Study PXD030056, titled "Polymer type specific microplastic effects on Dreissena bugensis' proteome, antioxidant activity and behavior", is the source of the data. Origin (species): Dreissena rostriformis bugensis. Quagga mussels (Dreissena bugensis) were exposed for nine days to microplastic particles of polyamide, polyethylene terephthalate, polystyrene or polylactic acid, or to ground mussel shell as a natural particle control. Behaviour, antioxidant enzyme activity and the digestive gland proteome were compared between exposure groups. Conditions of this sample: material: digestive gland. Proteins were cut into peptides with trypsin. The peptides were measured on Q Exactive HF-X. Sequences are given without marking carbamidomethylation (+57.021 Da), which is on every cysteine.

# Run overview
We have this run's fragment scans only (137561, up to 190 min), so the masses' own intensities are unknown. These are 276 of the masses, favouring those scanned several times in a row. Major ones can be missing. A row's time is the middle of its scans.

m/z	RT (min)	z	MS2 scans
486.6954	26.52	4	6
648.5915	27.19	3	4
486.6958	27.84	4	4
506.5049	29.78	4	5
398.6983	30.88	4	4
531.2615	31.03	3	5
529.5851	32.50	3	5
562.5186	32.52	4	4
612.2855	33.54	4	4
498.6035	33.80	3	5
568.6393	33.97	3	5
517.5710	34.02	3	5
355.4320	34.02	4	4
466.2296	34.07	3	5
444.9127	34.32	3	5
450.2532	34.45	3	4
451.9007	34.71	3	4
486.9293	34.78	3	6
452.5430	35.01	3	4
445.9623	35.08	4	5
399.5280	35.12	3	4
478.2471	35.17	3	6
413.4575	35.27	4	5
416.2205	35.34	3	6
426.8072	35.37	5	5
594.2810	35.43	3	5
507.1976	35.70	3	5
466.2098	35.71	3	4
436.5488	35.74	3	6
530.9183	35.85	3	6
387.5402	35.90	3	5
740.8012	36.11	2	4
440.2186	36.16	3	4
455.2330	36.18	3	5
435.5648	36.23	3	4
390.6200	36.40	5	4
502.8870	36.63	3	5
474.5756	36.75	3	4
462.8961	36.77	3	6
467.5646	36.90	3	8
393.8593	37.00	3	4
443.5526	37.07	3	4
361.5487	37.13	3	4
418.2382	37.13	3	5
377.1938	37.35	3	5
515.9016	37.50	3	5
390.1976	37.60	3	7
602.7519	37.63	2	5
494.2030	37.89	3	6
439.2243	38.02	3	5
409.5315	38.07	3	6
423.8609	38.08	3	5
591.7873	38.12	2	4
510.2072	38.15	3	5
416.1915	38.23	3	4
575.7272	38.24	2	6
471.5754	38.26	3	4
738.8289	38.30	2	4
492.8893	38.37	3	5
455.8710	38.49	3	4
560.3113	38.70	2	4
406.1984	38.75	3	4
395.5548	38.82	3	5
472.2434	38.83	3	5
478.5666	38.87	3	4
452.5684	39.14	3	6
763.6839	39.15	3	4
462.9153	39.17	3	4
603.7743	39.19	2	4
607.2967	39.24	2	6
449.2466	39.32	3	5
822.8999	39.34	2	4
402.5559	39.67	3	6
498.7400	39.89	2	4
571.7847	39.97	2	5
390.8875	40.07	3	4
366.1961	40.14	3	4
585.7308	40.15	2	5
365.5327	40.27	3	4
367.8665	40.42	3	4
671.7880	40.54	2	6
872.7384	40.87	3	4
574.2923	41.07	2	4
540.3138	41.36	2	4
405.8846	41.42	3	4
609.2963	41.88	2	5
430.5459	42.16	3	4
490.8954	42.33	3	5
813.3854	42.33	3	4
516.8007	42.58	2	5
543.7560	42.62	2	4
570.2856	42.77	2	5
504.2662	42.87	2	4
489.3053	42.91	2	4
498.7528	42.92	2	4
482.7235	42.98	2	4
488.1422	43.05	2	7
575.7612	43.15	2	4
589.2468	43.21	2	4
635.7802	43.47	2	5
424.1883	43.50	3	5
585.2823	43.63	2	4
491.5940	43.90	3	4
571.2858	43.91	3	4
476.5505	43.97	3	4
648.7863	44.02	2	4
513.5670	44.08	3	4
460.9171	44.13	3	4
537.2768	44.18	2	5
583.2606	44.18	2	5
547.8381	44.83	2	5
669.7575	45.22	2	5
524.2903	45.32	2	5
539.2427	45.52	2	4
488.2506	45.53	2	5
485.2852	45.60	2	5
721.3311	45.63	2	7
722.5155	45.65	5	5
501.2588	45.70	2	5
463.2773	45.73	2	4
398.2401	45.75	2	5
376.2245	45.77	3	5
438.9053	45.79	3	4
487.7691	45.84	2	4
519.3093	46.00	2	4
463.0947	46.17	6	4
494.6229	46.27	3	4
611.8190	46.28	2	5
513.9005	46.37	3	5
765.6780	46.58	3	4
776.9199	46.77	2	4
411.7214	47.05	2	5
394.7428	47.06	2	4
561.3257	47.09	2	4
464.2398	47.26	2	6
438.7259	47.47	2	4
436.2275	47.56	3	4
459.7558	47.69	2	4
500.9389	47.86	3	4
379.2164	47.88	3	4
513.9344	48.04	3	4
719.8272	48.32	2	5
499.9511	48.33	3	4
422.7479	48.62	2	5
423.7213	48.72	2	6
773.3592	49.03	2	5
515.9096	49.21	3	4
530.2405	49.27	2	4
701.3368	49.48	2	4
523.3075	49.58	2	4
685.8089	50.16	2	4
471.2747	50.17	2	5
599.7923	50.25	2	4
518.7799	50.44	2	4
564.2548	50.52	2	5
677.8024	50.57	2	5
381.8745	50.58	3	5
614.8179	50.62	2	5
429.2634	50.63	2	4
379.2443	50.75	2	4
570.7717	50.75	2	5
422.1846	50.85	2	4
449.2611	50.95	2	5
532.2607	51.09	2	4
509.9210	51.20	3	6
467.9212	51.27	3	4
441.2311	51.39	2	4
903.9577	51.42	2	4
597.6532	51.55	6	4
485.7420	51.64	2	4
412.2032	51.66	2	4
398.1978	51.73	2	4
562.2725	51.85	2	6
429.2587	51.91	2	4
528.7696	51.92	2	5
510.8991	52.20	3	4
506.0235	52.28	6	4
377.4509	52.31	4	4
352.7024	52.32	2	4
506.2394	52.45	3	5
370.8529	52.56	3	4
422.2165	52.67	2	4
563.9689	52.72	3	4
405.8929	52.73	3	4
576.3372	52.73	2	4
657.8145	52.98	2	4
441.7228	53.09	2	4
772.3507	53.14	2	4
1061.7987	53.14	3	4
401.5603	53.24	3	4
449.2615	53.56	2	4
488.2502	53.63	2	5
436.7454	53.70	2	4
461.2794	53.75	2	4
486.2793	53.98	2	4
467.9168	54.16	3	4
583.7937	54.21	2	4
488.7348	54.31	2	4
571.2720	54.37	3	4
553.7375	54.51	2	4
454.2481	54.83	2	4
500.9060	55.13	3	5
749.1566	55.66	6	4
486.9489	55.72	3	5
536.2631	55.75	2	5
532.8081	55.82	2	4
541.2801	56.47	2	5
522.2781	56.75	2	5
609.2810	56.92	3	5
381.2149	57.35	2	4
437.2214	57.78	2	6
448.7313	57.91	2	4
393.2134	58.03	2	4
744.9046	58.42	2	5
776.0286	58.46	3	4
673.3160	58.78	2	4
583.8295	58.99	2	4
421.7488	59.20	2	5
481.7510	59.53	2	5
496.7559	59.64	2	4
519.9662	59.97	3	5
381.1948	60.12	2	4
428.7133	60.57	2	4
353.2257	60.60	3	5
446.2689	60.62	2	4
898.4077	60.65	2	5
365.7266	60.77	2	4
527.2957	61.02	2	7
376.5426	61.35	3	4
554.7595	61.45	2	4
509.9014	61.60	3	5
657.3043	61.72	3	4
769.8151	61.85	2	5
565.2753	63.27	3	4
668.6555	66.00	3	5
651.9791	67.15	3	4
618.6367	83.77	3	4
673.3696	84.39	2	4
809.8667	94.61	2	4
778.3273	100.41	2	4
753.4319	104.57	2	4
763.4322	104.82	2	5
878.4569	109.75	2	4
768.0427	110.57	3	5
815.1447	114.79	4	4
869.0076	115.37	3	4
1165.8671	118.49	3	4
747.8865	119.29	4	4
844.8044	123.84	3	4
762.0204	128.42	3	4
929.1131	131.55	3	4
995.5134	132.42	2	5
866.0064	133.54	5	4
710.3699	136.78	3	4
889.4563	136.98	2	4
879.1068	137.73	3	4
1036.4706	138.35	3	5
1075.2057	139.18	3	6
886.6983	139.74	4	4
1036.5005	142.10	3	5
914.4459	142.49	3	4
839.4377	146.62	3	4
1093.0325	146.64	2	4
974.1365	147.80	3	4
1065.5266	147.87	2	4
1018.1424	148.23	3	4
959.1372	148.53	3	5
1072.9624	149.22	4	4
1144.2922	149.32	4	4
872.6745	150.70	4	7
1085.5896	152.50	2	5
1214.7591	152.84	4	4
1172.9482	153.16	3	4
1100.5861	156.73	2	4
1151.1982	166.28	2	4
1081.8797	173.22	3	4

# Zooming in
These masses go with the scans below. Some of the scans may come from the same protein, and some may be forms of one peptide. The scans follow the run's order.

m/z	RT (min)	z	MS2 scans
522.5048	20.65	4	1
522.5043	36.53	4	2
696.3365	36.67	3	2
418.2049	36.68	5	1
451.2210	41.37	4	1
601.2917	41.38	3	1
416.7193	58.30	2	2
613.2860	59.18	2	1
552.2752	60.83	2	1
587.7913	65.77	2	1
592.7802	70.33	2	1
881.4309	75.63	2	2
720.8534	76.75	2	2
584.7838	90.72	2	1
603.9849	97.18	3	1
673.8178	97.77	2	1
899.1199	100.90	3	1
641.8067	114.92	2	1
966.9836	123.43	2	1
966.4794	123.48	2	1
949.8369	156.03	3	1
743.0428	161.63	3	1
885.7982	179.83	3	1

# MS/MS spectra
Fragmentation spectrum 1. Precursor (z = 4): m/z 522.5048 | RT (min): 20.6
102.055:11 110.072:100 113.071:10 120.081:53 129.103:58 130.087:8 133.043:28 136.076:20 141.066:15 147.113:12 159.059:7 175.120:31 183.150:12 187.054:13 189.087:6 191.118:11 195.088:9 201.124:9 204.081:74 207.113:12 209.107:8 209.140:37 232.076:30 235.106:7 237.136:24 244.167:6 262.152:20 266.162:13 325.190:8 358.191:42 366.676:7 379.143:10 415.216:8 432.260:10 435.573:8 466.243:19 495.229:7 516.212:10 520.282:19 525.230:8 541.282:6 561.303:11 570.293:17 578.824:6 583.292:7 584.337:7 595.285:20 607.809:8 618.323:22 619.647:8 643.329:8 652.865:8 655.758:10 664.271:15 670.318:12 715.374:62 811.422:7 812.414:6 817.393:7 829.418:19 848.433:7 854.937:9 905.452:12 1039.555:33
ID: CAFSTTDHKPINPGEKER
Probability: 99%
Protein: PPM-type phosphatase domain-containing protein (DPMN_093680, A0A9D4L4B5, Dreissena polymorpha)
Fragment assignments: y1 at 175.12, y3 at 432.26, y4 at 561.30, y5 at 618.32, y6 at 715.37, y6^2 at 358.19, y7 at 829.42, y7^2 at 415.22, y9 at 1039.56, y9^2 at 520.28, y11^2 at 652.87, y11^3 at 435.57, y14^2 at 811.42, y14^3 at 541.28, y15^2 at 854.94, y15^3 at 570.29, b2 at 232.08, b3 at 379.14, b16^3 at 595.29, a1 at 133.04, a2 at 204.08, internal ST at 189.09, internal FS-CO at 207.11, internal FS at 235.11, internal HK at 266.16, internal PIN at 325.19, immonium E at 102.06, immonium H at 110.07, immonium F at 120.08

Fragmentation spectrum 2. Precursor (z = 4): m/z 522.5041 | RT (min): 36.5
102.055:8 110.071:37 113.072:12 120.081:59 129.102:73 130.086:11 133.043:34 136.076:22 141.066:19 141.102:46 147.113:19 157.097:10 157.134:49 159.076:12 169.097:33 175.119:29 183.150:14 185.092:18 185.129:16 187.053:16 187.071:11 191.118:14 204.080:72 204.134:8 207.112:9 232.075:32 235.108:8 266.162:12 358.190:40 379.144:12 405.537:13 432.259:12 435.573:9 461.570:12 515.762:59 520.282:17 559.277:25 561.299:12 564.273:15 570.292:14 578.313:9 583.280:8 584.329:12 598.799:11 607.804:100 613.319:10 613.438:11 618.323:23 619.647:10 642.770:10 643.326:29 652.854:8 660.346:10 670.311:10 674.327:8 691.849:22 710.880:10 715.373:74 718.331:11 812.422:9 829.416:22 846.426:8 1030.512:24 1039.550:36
Same precursor as scan 1, but 16 min later. Shared peaks include scan 1's y6, y6^2, y7, y9, y9^2, y11^2, y11^3 and y15^3.
ID: CAFSTTDHKPINPGEKER
Probability: 99%
Protein: PPM-type phosphatase domain-containing protein (DPMN_093680, A0A9D4L4B5, Dreissena polymorpha)
Fragment assignments: y1 at 175.12, y3 at 432.26, y4 at 561.30, y5 at 618.32, y6 at 715.37, y6^2 at 358.19, y7 at 829.42, y9 at 1039.55, y9^2 at 520.28, y10^2 at 584.33, y11^2 at 652.85, y11^3 at 435.57, y15^3 at 570.29, b2 at 232.08, b3 at 379.14, y15-NH3^2 at 846.43, a1 at 133.04, a2 at 204.08, immonium E at 102.06, immonium H at 110.07, immonium F at 120.08

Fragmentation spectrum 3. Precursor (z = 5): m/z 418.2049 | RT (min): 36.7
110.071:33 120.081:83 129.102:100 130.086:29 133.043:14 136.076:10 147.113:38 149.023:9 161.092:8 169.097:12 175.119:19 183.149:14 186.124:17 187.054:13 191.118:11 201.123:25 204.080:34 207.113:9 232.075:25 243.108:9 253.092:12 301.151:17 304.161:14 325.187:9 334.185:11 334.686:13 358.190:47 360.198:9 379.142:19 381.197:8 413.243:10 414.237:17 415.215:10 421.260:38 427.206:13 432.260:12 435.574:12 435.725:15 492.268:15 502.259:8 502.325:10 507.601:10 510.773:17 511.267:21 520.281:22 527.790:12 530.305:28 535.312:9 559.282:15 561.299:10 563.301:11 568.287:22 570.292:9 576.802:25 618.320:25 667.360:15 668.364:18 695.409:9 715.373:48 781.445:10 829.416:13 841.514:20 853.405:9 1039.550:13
Same neutral mass as scan 2, in a different charge state and at about the same time. Recurring here: that scan's y5, y6, y6^2, y7, y9, y9^2, y11^3 and y15^3.
ID: CAFSTTDHKPINPGEKER
Probability: 99%
Protein: PPM-type phosphatase domain-containing protein (DPMN_093680, A0A9D4L4B5, Dreissena polymorpha)
Fragment assignments: y1 at 175.12, y2 at 304.16, y3 at 432.26, y4 at 561.30, y5 at 618.32, y6 at 715.37, y6^2 at 358.19, y7 at 829.42, y7^2 at 415.22, y9 at 1039.55, y9^2 at 520.28, y11^3 at 435.57, y13^3 at 507.60, y15^3 at 570.29, b2 at 232.08, b3 at 379.14, y5-NH3^2 at 301.15, a1 at 133.04, a2 at 204.08, internal DH at 253.09, internal PIN at 325.19, immonium H at 110.07, immonium F at 120.08

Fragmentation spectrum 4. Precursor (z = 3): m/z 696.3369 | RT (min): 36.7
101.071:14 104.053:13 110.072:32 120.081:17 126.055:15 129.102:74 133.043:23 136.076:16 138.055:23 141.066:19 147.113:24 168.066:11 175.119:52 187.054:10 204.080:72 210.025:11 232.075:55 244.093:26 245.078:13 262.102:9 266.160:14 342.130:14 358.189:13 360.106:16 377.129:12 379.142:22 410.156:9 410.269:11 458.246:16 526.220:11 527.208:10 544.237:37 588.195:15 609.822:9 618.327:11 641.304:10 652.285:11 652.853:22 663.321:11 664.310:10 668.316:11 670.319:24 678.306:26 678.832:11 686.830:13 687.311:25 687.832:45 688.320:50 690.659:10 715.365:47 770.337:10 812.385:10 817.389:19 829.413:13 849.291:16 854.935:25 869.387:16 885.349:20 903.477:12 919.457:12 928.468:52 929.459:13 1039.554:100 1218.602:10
The same neutral mass as scan 3, in a different charge state and at about the same time. Recurring here: that scan's b2, b3, y1, y5, y6, y6^2, y7 and y9.
ID: CAFSTTDHKPINPGEKER
Probability: 90%
Protein: PPM-type phosphatase domain-containing protein (DPMN_093680, A0A9D4L4B5, Dreissena polymorpha)
Fragment assignments: y1 at 175.12, y5 at 618.33, y6 at 715.37, y6^2 at 358.19, y7 at 829.41, y9 at 1039.55, y11^2 at 652.85, y15^2 at 854.94, y16^2 at 928.47, b2 at 232.08, b3 at 379.14, b12^2 at 686.83, y7-NH3 at 812.39, y16-H2O^2 at 919.46, b12-NH3^2 at 678.31, a1 at 133.04, a2 at 204.08, precursor-NH3^3 at 690.66, internal HK at 266.16, immonium H at 110.07, immonium F at 120.08

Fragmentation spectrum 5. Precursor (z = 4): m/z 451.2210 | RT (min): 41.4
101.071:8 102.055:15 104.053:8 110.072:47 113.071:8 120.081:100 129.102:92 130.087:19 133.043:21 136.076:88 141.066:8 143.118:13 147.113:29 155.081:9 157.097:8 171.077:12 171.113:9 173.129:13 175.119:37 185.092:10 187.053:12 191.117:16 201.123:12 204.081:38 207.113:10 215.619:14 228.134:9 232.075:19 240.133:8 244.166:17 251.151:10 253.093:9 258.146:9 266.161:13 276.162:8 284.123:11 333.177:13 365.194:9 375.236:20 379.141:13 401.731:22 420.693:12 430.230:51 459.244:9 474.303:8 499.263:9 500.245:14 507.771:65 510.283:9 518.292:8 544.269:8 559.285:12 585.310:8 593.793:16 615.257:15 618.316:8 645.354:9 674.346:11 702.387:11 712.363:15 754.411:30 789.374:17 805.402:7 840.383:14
Relative to scan 2, this peptide measures about 285.13 Da lighter. The peaks in common include scan 2's b2 and b3. Moved by the same mass, divided by the ion's charge: that scan's y6 to 430.23 (y4 here), y6^2 to 215.62 (y4^2 here), y9 to 754.41 (y7 here), y11^2 to 510.28 (y9^2 here).
ID: CAFSTTDHKPINPGEK
Probability: 99%
Protein: PPM-type phosphatase domain-containing protein (DPMN_093680, A0A9D4L4B5, Dreissena polymorpha)
Fragment assignments: y1 at 147.11, y3 at 333.18, y4 at 430.23, y4^2 at 215.62, y5 at 544.27, y7 at 754.41, y9^2 at 510.28, y11^2 at 618.32, y13^2 at 712.36, b2 at 232.08, b3 at 379.14, y1-H2O at 129.10, y1-NH3 at 130.09, y2-H2O at 258.15, y10-NH3^2 at 559.29, a1 at 133.04, a2 at 204.08, internal PGE at 284.12, immonium E at 102.06, immonium H at 110.07, immonium F at 120.08

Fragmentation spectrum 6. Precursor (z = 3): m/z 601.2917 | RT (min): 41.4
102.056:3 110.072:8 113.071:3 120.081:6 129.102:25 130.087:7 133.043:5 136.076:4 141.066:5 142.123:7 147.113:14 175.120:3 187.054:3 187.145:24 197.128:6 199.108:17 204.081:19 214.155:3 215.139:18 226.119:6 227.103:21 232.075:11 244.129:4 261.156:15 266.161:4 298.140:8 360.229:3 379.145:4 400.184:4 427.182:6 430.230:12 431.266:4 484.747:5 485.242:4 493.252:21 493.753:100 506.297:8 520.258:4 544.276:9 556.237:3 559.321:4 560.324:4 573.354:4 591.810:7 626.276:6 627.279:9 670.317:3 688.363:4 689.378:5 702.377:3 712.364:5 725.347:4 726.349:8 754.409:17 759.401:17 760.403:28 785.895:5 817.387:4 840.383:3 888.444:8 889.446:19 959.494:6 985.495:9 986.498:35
Same neutral mass as scan 5, in a different charge state and at about the same time. Recurring here: scan 5's b2, b3, y1, y4, y5, y7 and y13^2.
ID: CAFSTTDHKPINPGEK
Probability: 90%
Protein: PPM-type phosphatase domain-containing protein (DPMN_093680, A0A9D4L4B5, Dreissena polymorpha)
Fragment assignments: y1 at 147.11, y4 at 430.23, y5 at 544.28, y7 at 754.41, y13^2 at 712.36, y14^2 at 785.90, b2 at 232.08, b3 at 379.15, y1-H2O at 129.10, y1-NH3 at 130.09, a1 at 133.04, a2 at 204.08, immonium E at 102.06, immonium H at 110.07, immonium F at 120.08

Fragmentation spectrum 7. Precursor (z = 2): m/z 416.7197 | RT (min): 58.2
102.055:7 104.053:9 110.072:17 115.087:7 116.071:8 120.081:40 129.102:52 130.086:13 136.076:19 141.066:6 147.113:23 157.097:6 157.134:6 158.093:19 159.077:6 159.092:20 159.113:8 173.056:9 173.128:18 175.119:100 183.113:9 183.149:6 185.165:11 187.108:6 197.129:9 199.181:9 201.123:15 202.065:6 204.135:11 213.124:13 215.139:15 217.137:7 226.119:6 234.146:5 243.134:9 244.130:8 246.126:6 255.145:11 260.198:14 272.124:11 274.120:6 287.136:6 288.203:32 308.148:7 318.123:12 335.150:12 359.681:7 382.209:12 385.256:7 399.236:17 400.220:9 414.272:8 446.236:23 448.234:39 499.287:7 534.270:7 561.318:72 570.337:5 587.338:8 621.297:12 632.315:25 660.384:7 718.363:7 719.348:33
ID: ISWSSPR
Probability: 70%
Protein: Acetyl-coenzyme A synthetase (DPMN_081476, A0A9D3Y8W3, Dreissena polymorpha), if the peptide is right
Fragment assignments: y1 at 175.12, y4 at 446.24, y5 at 632.32, y6 at 719.35, b2 at 201.12, y1-NH3 at 158.09, y2-NH3 at 255.15, y5-NH3^2 at 308.15, b2-H2O at 183.11, a2 at 173.13, internal SSP at 272.12, immonium W at 159.09

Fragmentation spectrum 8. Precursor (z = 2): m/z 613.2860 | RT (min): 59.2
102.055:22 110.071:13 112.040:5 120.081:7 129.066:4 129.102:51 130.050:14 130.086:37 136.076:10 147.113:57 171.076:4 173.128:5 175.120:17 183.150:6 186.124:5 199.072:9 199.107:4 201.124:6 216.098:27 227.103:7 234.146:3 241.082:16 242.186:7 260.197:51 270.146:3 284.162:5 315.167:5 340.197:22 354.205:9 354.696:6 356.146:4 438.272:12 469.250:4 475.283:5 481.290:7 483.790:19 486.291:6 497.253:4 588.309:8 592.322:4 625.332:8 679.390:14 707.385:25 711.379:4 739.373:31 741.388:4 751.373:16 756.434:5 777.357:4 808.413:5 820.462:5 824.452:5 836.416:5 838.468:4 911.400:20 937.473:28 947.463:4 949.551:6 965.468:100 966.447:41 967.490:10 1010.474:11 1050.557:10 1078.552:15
ID: TNVCYNALDR
Probability: 90%
Protein: Acetyl-coenzyme A synthetase (DPMN_081476, A0A9D3Y8W3, Dreissena polymorpha)
Fragment assignments: y1 at 175.12, y5 at 588.31, y6 at 751.37, y7 at 911.40, y8 at 1010.47, b2 at 216.10, b3 at 315.17, b2-NH3 at 199.07, immonium Y at 136.08

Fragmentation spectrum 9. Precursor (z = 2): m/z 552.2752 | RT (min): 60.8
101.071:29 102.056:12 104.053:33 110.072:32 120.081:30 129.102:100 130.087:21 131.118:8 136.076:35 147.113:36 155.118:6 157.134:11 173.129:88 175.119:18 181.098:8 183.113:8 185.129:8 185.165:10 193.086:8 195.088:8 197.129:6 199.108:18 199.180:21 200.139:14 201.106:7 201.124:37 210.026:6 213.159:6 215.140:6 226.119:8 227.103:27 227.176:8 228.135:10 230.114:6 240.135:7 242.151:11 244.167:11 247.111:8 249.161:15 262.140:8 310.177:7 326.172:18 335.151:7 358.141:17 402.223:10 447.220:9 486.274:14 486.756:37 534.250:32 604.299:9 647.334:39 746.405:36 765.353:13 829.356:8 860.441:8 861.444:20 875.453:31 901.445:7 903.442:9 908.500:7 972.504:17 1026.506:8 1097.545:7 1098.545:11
ID: MPEVLSGQDK
Probability: 99%
Protein: PPM-type phosphatase domain-containing protein (DPMN_093680, A0A9D4L4B5, Dreissena polymorpha)
Fragment assignments: y1 at 147.11, y2 at 262.14, y4 at 447.22, y5 at 534.25, y6 at 647.33, y7 at 746.41, y8 at 875.45, y9 at 972.50, y9^2 at 486.76, b3 at 358.14, y1-H2O at 129.10, y1-NH3 at 130.09, a2 at 201.11, internal PEV at 326.17, immonium Q at 101.07, immonium E at 102.06, immonium M at 104.05

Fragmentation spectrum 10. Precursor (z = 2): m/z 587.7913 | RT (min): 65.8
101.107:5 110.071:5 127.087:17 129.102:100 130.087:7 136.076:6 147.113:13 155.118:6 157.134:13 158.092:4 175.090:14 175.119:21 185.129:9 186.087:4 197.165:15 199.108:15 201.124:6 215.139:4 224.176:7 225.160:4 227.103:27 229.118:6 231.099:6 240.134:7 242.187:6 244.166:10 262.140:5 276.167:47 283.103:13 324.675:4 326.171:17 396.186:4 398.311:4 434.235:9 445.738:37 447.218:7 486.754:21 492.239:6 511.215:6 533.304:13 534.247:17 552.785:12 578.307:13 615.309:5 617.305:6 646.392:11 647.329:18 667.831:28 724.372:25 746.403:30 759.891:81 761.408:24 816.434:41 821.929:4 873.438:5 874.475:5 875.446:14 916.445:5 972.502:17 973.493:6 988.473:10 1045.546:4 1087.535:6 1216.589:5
Compared with scan 9, this peptide measures about 71.03 Da heavier. Recurring here: that scan's y2, y4, y5, y6, y7, y8, y9 and y9^2.
ID: AMPEVLSGQDK
Probability: 99%
Protein: PPM-type phosphatase domain-containing protein (DPMN_093680, A0A9D4L4B5, Dreissena polymorpha)
Fragment assignments: y1 at 147.11, y2 at 262.14, y4 at 447.22, y5 at 534.25, y6 at 647.33, y7 at 746.40, y8 at 875.45, y9 at 972.50, y9^2 at 486.75, y1-H2O at 129.10, y1-NH3 at 130.09, a2 at 175.09, immonium K at 101.11

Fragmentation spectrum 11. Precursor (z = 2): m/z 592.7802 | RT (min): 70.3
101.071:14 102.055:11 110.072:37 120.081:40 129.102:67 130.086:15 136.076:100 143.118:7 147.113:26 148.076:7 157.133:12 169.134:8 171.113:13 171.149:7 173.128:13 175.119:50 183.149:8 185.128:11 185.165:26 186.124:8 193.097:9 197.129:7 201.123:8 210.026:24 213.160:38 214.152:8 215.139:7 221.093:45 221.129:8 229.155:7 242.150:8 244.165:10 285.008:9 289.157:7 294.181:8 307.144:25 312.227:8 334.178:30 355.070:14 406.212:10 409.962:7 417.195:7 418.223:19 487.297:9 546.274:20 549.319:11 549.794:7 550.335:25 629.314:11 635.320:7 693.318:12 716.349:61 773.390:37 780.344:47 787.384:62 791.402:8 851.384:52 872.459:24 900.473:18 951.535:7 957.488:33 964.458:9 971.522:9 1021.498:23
ID: YGLASM[Oxidation]QGWR
Probability: 99%
Protein: PPM-type phosphatase domain-containing protein (DPMN_093680, A0A9D4L4B5, Dreissena polymorpha)
Fragment assignments: y1 at 175.12, y3 at 418.22, y4 at 546.27, y5 at 693.32, y6 at 780.34, y7 at 851.38, y8 at 964.46, y9 at 1021.50, b2 at 221.09, b3 at 334.18, y5-CH4SO at 629.31, y6-CH4SO at 716.35, y7-CH4SO at 787.38, y7-H2O^2 at 417.20, y8-CH4SO at 900.47, y9-CH4SO at 957.49, a2 at 193.10, internal GLA at 242.15, immonium Q at 101.07, immonium Y at 136.08

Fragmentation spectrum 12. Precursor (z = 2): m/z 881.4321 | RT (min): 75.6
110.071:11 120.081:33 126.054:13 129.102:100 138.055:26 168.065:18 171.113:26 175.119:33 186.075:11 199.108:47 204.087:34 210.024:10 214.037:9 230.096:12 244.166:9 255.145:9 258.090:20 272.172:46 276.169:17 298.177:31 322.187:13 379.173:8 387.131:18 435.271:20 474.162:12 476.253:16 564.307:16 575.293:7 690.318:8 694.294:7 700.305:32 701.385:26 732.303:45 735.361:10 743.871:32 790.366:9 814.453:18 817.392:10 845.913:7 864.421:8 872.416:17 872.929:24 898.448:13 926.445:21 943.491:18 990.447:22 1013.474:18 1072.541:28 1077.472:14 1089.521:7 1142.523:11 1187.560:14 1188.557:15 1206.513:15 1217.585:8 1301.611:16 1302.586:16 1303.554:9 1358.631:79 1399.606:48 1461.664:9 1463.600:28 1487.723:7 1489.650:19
ID: unidentified

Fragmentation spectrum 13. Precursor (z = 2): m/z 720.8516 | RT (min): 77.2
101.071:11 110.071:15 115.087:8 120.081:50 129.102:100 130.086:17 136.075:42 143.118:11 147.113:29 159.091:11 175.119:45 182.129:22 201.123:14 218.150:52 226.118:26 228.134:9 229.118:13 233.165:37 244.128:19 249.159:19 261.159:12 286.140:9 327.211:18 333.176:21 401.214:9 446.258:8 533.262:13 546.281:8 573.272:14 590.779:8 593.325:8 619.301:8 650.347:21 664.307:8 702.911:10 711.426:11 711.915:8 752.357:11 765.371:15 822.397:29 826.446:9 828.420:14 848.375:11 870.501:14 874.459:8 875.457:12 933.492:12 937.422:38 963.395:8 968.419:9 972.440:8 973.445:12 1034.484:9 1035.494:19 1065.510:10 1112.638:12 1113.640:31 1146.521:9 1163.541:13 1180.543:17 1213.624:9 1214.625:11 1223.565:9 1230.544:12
ID: no confident match

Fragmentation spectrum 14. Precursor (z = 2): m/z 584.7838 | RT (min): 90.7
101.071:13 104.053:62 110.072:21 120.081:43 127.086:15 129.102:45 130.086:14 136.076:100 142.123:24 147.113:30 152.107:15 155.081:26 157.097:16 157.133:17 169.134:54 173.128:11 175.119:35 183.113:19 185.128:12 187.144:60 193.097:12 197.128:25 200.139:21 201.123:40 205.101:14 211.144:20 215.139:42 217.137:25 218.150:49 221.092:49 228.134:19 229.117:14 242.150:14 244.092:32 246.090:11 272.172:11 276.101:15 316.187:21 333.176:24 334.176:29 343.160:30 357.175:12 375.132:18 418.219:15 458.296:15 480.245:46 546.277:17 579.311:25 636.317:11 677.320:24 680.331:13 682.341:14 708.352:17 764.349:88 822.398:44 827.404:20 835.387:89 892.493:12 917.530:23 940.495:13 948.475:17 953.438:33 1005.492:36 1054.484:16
Against scan 11, this peptide measures about 15.99 Da lighter. The peaks in common include scan 11's b2, b3, y1, y3 and y4. Moved by the same mass: that scan's y5 to 677.32, y6 to 764.35, y7 to 835.39, y8 to 948.48, y9 to 1005.49.
ID: YGLASMQGWR
Probability: 99%
Protein: PPM-type phosphatase domain-containing protein (DPMN_093680, A0A9D4L4B5, Dreissena polymorpha)
Fragment assignments: y1 at 175.12, y3 at 418.22, y4 at 546.28, y5 at 677.32, y6 at 764.35, y7 at 835.39, y8 at 948.48, y9 at 1005.49, b2 at 221.09, b3 at 334.18, a2 at 193.10, internal GLA at 242.15, immonium Q at 101.07, immonium M at 104.05, immonium Y at 136.08
Probably co-isolated: LTMNEVFDAK/2 at m/z 584.29, with y1 at 147.11, b2 at 215.14, y2 at 218.15, y3 at 333.18, y4 at 480.25, y5 at 579.31, y6 at 708.35, y7 at 822.40, y8 at 953.44, y9 at 1054.48

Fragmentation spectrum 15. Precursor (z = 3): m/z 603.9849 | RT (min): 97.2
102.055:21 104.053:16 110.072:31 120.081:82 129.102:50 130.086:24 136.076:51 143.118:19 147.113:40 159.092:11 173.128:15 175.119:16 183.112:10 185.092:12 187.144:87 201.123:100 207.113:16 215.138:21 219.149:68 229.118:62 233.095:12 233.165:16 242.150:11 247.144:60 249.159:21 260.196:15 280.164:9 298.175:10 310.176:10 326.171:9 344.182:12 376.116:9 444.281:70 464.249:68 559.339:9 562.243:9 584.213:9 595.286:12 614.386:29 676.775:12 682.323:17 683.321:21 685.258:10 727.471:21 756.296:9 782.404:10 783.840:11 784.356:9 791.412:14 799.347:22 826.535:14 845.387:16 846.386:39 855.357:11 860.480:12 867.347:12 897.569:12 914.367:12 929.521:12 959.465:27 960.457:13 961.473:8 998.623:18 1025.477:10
ID: VEMEDAHTAVIGLPSLK
Probability: 99%
Protein: PPM-type phosphatase domain-containing protein (DPMN_093680, A0A9D4L4B5, Dreissena polymorpha)
Fragment assignments: y1 at 147.11, y2 at 260.20, y4 at 444.28, y6 at 614.39, y7 at 727.47, y8 at 826.54, y9 at 897.57, y10 at 998.62, y15^2 at 791.41, b2 at 229.12, y1-H2O at 129.10, y1-NH3 at 130.09, y11-H2O^2 at 559.34, a2 at 201.12, internal LPS-H2O at 280.16, internal LPS at 298.18, internal MED at 376.12, immonium E at 102.06, immonium M at 104.05, immonium H at 110.07
Probably co-isolated: VFIYSMPGYK/2 at m/z 602.81, with b2 at 247.14, y2 at 310.18, y4 at 464.25, y5 at 595.29, y6 at 682.32, y7 at 845.39

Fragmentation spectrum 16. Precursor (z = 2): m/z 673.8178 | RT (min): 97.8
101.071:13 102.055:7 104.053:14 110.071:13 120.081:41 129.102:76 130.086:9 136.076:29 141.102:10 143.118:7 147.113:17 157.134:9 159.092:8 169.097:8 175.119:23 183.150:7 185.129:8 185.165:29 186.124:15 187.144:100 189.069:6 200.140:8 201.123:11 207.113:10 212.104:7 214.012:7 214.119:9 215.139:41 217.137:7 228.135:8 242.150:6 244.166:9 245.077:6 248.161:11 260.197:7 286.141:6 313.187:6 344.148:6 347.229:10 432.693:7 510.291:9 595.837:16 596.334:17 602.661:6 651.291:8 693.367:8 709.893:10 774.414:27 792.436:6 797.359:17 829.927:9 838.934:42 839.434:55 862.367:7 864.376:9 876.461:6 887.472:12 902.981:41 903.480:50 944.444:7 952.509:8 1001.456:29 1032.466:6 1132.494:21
ID: TLMGFGDDYVTK
Probability: 99%
Protein: Acetyl-coenzyme A synthetase (DPMN_081476, A0A9D3Y8W3, Dreissena polymorpha)
Fragment assignments: y1 at 147.11, y2 at 248.16, y3 at 347.23, y4 at 510.29, y7 at 797.36, y8 at 944.44, y9 at 1001.46, y10 at 1132.49, b2 at 215.14, y1-H2O at 129.10, y1-NH3 at 130.09, a2 at 187.14, immonium M at 104.05, immonium F at 120.08, immonium Y at 136.08

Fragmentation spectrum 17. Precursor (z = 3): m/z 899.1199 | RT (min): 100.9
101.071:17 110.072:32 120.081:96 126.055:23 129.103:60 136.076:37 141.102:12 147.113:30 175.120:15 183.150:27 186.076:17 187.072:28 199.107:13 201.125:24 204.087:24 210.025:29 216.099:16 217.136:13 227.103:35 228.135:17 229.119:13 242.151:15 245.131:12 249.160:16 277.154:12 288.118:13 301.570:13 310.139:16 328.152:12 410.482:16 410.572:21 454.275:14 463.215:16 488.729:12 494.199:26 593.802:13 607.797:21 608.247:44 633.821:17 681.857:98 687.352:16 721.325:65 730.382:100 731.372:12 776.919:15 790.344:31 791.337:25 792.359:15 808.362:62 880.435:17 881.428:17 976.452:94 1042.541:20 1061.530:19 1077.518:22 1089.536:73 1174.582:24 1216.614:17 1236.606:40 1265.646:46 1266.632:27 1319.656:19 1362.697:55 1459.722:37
ID: [Acetyl]-AENHNISPAIFPPPETLQNEAHVK
Probability: 90%
Protein: Acetyl-coenzyme A synthetase (DPMN_081476, A0A9D3Y8W3, Dreissena polymorpha)
Fragment assignments: y1 at 147.11, y4 at 454.28, y11 at 1265.65, y12 at 1362.70, y12^2 at 681.86, y13^2 at 730.38, b4 at 494.20, b5 at 608.25, b6 at 721.33, b7 at 808.36, b9 at 976.45, b9^2 at 488.73, b10 at 1089.54, b11 at 1236.61, y1-H2O at 129.10, b7-H2O at 790.34, b7-NH3 at 791.34, b23-NH3^2 at 1266.63, internal PE-CO at 199.11, internal IS at 201.13, internal PE at 227.10, internal NI at 228.14, internal LQ at 242.15, internal FP at 245.13, internal PET-H2O at 310.14, internal PET at 328.15, immonium Q at 101.07, immonium H at 110.07, immonium F at 120.08

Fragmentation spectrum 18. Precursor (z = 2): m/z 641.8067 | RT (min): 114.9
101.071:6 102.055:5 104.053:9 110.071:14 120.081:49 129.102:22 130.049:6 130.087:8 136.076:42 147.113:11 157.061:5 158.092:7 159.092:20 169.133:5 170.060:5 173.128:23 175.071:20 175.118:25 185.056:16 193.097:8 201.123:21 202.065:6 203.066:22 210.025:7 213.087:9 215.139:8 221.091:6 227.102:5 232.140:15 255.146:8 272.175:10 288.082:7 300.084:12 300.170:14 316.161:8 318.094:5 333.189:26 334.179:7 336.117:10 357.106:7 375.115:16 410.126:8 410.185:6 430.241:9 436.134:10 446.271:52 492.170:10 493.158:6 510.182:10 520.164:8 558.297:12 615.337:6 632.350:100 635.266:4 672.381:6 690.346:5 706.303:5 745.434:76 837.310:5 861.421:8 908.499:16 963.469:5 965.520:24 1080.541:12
ID: DSDGYLWITGR
Probability: 99%
Protein: Acetyl-coenzyme A synthetase (DPMN_081476, A0A9D3Y8W3, Dreissena polymorpha)
Fragment assignments: y1 at 175.12, y2 at 232.14, y3 at 333.19, y4 at 446.27, y5 at 632.35, y6 at 745.43, y7 at 908.50, y8 at 965.52, y9 at 1080.54, b2 at 203.07, b3 at 318.09, b4 at 375.12, y1-NH3 at 158.09, y3-NH3 at 316.16, b2-H2O at 185.06, b3-H2O at 300.08, b4-H2O at 357.11, b5-H2O at 520.16, a2 at 175.07, internal GY-CO at 193.10, internal IT at 215.14, internal GY at 221.09, internal LW-CO at 272.18, internal LW at 300.17, internal GYL at 334.18, internal DGY at 336.12, immonium Y at 136.08, immonium W at 159.09

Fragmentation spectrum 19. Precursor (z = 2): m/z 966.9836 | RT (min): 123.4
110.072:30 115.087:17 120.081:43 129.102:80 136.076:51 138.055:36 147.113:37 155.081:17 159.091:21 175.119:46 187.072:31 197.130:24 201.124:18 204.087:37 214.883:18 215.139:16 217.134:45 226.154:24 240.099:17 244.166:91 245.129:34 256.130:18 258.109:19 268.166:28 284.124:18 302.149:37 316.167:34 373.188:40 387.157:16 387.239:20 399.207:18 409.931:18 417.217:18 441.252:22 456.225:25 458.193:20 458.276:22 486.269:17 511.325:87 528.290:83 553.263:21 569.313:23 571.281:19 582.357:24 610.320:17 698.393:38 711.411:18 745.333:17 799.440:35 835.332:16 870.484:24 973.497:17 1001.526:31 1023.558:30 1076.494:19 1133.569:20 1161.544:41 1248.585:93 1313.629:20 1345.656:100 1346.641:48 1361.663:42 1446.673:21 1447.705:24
ID: IGPFATPDYMQEAPGLPK via the M+1 peak
Probability: 99%
Protein: Acetyl-coenzyme A synthetase (DPMN_081476, A0A9D3Y8W3, Dreissena polymorpha)
Fragment assignments: y1 at 147.11, y2 at 244.17, y5 at 511.33, y6 at 582.36, y7 at 711.41, y10 at 1133.57, y11 at 1248.59, y12 at 1345.66, y13 at 1446.67, b3 at 268.17, b5 at 486.27, y1-H2O at 129.10, y2-H2O at 226.15, b6-H2O at 569.31, a5 at 458.28, internal GPF at 302.15, internal PFA at 316.17, internal GPFA at 373.19, immonium F at 120.08, immonium Y at 136.08

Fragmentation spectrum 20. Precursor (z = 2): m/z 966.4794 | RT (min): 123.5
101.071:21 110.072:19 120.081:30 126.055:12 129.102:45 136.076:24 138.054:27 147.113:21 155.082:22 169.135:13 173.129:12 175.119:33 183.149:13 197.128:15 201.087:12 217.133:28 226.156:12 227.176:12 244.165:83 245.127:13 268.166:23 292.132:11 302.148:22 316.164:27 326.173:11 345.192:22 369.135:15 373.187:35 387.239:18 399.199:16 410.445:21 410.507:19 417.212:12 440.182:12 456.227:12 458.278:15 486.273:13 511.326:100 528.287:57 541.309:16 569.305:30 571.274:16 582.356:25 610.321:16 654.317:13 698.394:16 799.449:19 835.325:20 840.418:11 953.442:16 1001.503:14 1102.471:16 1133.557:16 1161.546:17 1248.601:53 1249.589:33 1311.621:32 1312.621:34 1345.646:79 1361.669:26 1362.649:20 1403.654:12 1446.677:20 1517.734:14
ID: IGPFATPDYMQEAPGLPK
Probability: 99%
Protein: Acetyl-coenzyme A synthetase (DPMN_081476, A0A9D3Y8W3, Dreissena polymorpha)
Fragment assignments: y1 at 147.11, y2 at 244.17, y5 at 511.33, y6 at 582.36, y10 at 1133.56, y11 at 1248.60, y12 at 1345.65, y13 at 1446.68, y14 at 1517.73, b3 at 268.17, b5 at 486.27, y1-H2O at 129.10, y2-H2O at 226.16, b6-H2O at 569.31, b13-H2O at 1403.65, a5 at 458.28, internal GPF at 302.15, internal PFA at 316.16, internal GPFA at 373.19, internal PFAT at 417.21, immonium Q at 101.07, immonium F at 120.08, immonium Y at 136.08

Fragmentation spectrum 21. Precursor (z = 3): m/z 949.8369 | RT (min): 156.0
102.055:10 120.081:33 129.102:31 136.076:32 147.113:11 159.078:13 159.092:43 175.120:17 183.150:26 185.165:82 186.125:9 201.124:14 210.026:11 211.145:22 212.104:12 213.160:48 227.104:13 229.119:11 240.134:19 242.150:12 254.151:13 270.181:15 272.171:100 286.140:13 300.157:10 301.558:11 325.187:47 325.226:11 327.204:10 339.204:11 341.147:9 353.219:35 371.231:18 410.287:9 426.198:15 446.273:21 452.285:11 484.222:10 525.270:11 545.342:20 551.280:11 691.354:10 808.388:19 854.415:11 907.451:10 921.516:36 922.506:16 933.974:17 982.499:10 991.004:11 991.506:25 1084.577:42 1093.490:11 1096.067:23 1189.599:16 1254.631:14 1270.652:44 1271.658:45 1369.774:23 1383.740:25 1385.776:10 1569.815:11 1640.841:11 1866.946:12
ID: VIGTVGEPINPEAWLWYYNVVGNKK via the M+1 peak
Probability: 99%
Protein: Acetyl-coenzyme A synthetase (DPMN_081476, A0A9D3Y8W3, Dreissena polymorpha)
Fragment assignments: y1 at 147.11, y4 at 446.27, y5 at 545.34, y8 at 921.52, y9 at 1084.58, y10 at 1270.65, y11 at 1383.74, y12 at 1569.82, y13 at 1640.84, y15 at 1866.95, y15^2 at 933.97, y16^2 at 991.00, y18^2 at 1096.07, b2 at 213.16, b3 at 270.18, b4 at 371.23, y1-H2O at 129.10, y16-NH3^2 at 982.50, b4-H2O at 353.22, b5-H2O at 452.29, b12-NH3 at 1189.60, a2 at 185.17, internal GT at 159.08, internal PI-CO at 183.15, internal TV at 201.12, internal PI at 211.15, internal NP at 212.10, internal EP at 227.10, internal VGE at 286.14, internal PIN at 325.19, internal NPE at 341.15, internal PEAW at 484.22, internal PINPE at 551.28, immonium E at 102.06, immonium Y at 136.08, immonium W at 159.09, y16^2 isotope at 991.51, y10 isotope at 1271.66

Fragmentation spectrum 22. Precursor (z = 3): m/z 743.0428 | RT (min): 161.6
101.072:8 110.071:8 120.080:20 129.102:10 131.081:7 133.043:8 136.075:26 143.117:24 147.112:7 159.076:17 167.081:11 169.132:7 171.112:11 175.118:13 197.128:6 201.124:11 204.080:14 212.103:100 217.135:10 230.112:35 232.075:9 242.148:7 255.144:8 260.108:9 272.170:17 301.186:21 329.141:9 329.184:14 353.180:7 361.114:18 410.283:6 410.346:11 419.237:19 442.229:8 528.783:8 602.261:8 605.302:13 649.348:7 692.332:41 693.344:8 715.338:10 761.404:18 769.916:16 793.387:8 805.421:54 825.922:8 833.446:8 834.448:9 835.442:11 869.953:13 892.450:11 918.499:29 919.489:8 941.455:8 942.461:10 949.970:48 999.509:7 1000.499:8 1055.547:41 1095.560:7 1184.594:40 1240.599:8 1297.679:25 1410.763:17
ID: no peptide assigned

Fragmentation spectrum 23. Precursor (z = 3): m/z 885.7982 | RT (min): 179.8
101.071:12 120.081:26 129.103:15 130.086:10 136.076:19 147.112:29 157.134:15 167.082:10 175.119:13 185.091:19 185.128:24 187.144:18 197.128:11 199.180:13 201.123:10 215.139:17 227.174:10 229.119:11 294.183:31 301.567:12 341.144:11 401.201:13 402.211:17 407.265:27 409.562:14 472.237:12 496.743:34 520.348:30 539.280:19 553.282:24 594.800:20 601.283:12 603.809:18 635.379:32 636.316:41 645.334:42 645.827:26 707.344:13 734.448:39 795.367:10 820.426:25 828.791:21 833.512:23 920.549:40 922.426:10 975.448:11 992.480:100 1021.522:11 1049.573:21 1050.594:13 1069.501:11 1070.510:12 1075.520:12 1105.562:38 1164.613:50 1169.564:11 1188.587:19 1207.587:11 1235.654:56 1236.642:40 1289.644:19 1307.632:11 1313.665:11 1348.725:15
ID: unidentified

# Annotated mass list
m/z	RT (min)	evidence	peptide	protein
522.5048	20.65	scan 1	CAFSTTDHKPINPGEKER	PPM-type phosphatase domain-containing protein (A0A9D4L4B5)
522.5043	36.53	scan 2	CAFSTTDHKPINPGEKER	PPM-type phosphatase domain-containing protein (A0A9D4L4B5)
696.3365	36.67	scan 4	CAFSTTDHKPINPGEKER	PPM-type phosphatase domain-containing protein (A0A9D4L4B5)
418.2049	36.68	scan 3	CAFSTTDHKPINPGEKER	PPM-type phosphatase domain-containing protein (A0A9D4L4B5)
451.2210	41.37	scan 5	CAFSTTDHKPINPGEK	PPM-type phosphatase domain-containing protein (A0A9D4L4B5)
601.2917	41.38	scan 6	CAFSTTDHKPINPGEK	PPM-type phosphatase domain-containing protein (A0A9D4L4B5)
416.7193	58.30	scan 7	ISWSSPR (uncertain)	Acetyl-coenzyme A synthetase (A0A9D3Y8W3), if the peptide is right
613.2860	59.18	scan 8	TNVCYNALDR	Acetyl-coenzyme A synthetase (A0A9D3Y8W3)
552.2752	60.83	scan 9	MPEVLSGQDK	PPM-type phosphatase domain-containing protein (A0A9D4L4B5)
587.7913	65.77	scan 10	AMPEVLSGQDK	PPM-type phosphatase domain-containing protein (A0A9D4L4B5)
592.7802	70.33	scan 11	YGLASM[Oxidation]QGWR	PPM-type phosphatase domain-containing protein (A0A9D4L4B5)
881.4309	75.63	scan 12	unlabelled	-
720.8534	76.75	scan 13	unlabelled	-
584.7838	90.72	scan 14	YGLASMQGWR	PPM-type phosphatase domain-containing protein (A0A9D4L4B5)
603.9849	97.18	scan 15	VEMEDAHTAVIGLPSLK	PPM-type phosphatase domain-containing protein (A0A9D4L4B5)
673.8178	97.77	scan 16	TLMGFGDDYVTK	Acetyl-coenzyme A synthetase (A0A9D3Y8W3)
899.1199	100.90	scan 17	[Acetyl]-AENHNISPAIFPPPETLQNEAHVK	Acetyl-coenzyme A synthetase (A0A9D3Y8W3)
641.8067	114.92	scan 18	DSDGYLWITGR	Acetyl-coenzyme A synthetase (A0A9D3Y8W3)
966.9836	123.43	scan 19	IGPFATPDYMQEAPGLPK via the M+1 peak	Acetyl-coenzyme A synthetase (A0A9D3Y8W3)
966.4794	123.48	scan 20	IGPFATPDYMQEAPGLPK	Acetyl-coenzyme A synthetase (A0A9D3Y8W3)
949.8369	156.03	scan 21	VIGTVGEPINPEAWLWYYNVVGNKK via the M+1 peak	Acetyl-coenzyme A synthetase (A0A9D3Y8W3)
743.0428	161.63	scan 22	unlabelled	-
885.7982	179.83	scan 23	unlabelled	-

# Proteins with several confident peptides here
- Scans 1, 2, 3, 4, 5, 6, 9, 10, 11, 14 and 15: 6 peptides of PPM-type phosphatase domain-containing protein (DPMN_093680, A0A9D4L4B5, Dreissena polymorpha). These scans cover residues 24-50, 119-129 and 162-179 of its 394 residues.
- Scans 8, 16, 17, 18, 19, 20 and 21: 6 peptides of Acetyl-coenzyme A synthetase (DPMN_081476, A0A9D3Y8W3, Dreissena polymorpha). These scans cover residues 2-25, 84-93, 398-409, 417-441, 540-550 and 622-639 of its 683 residues. Scan 7 may belong here too.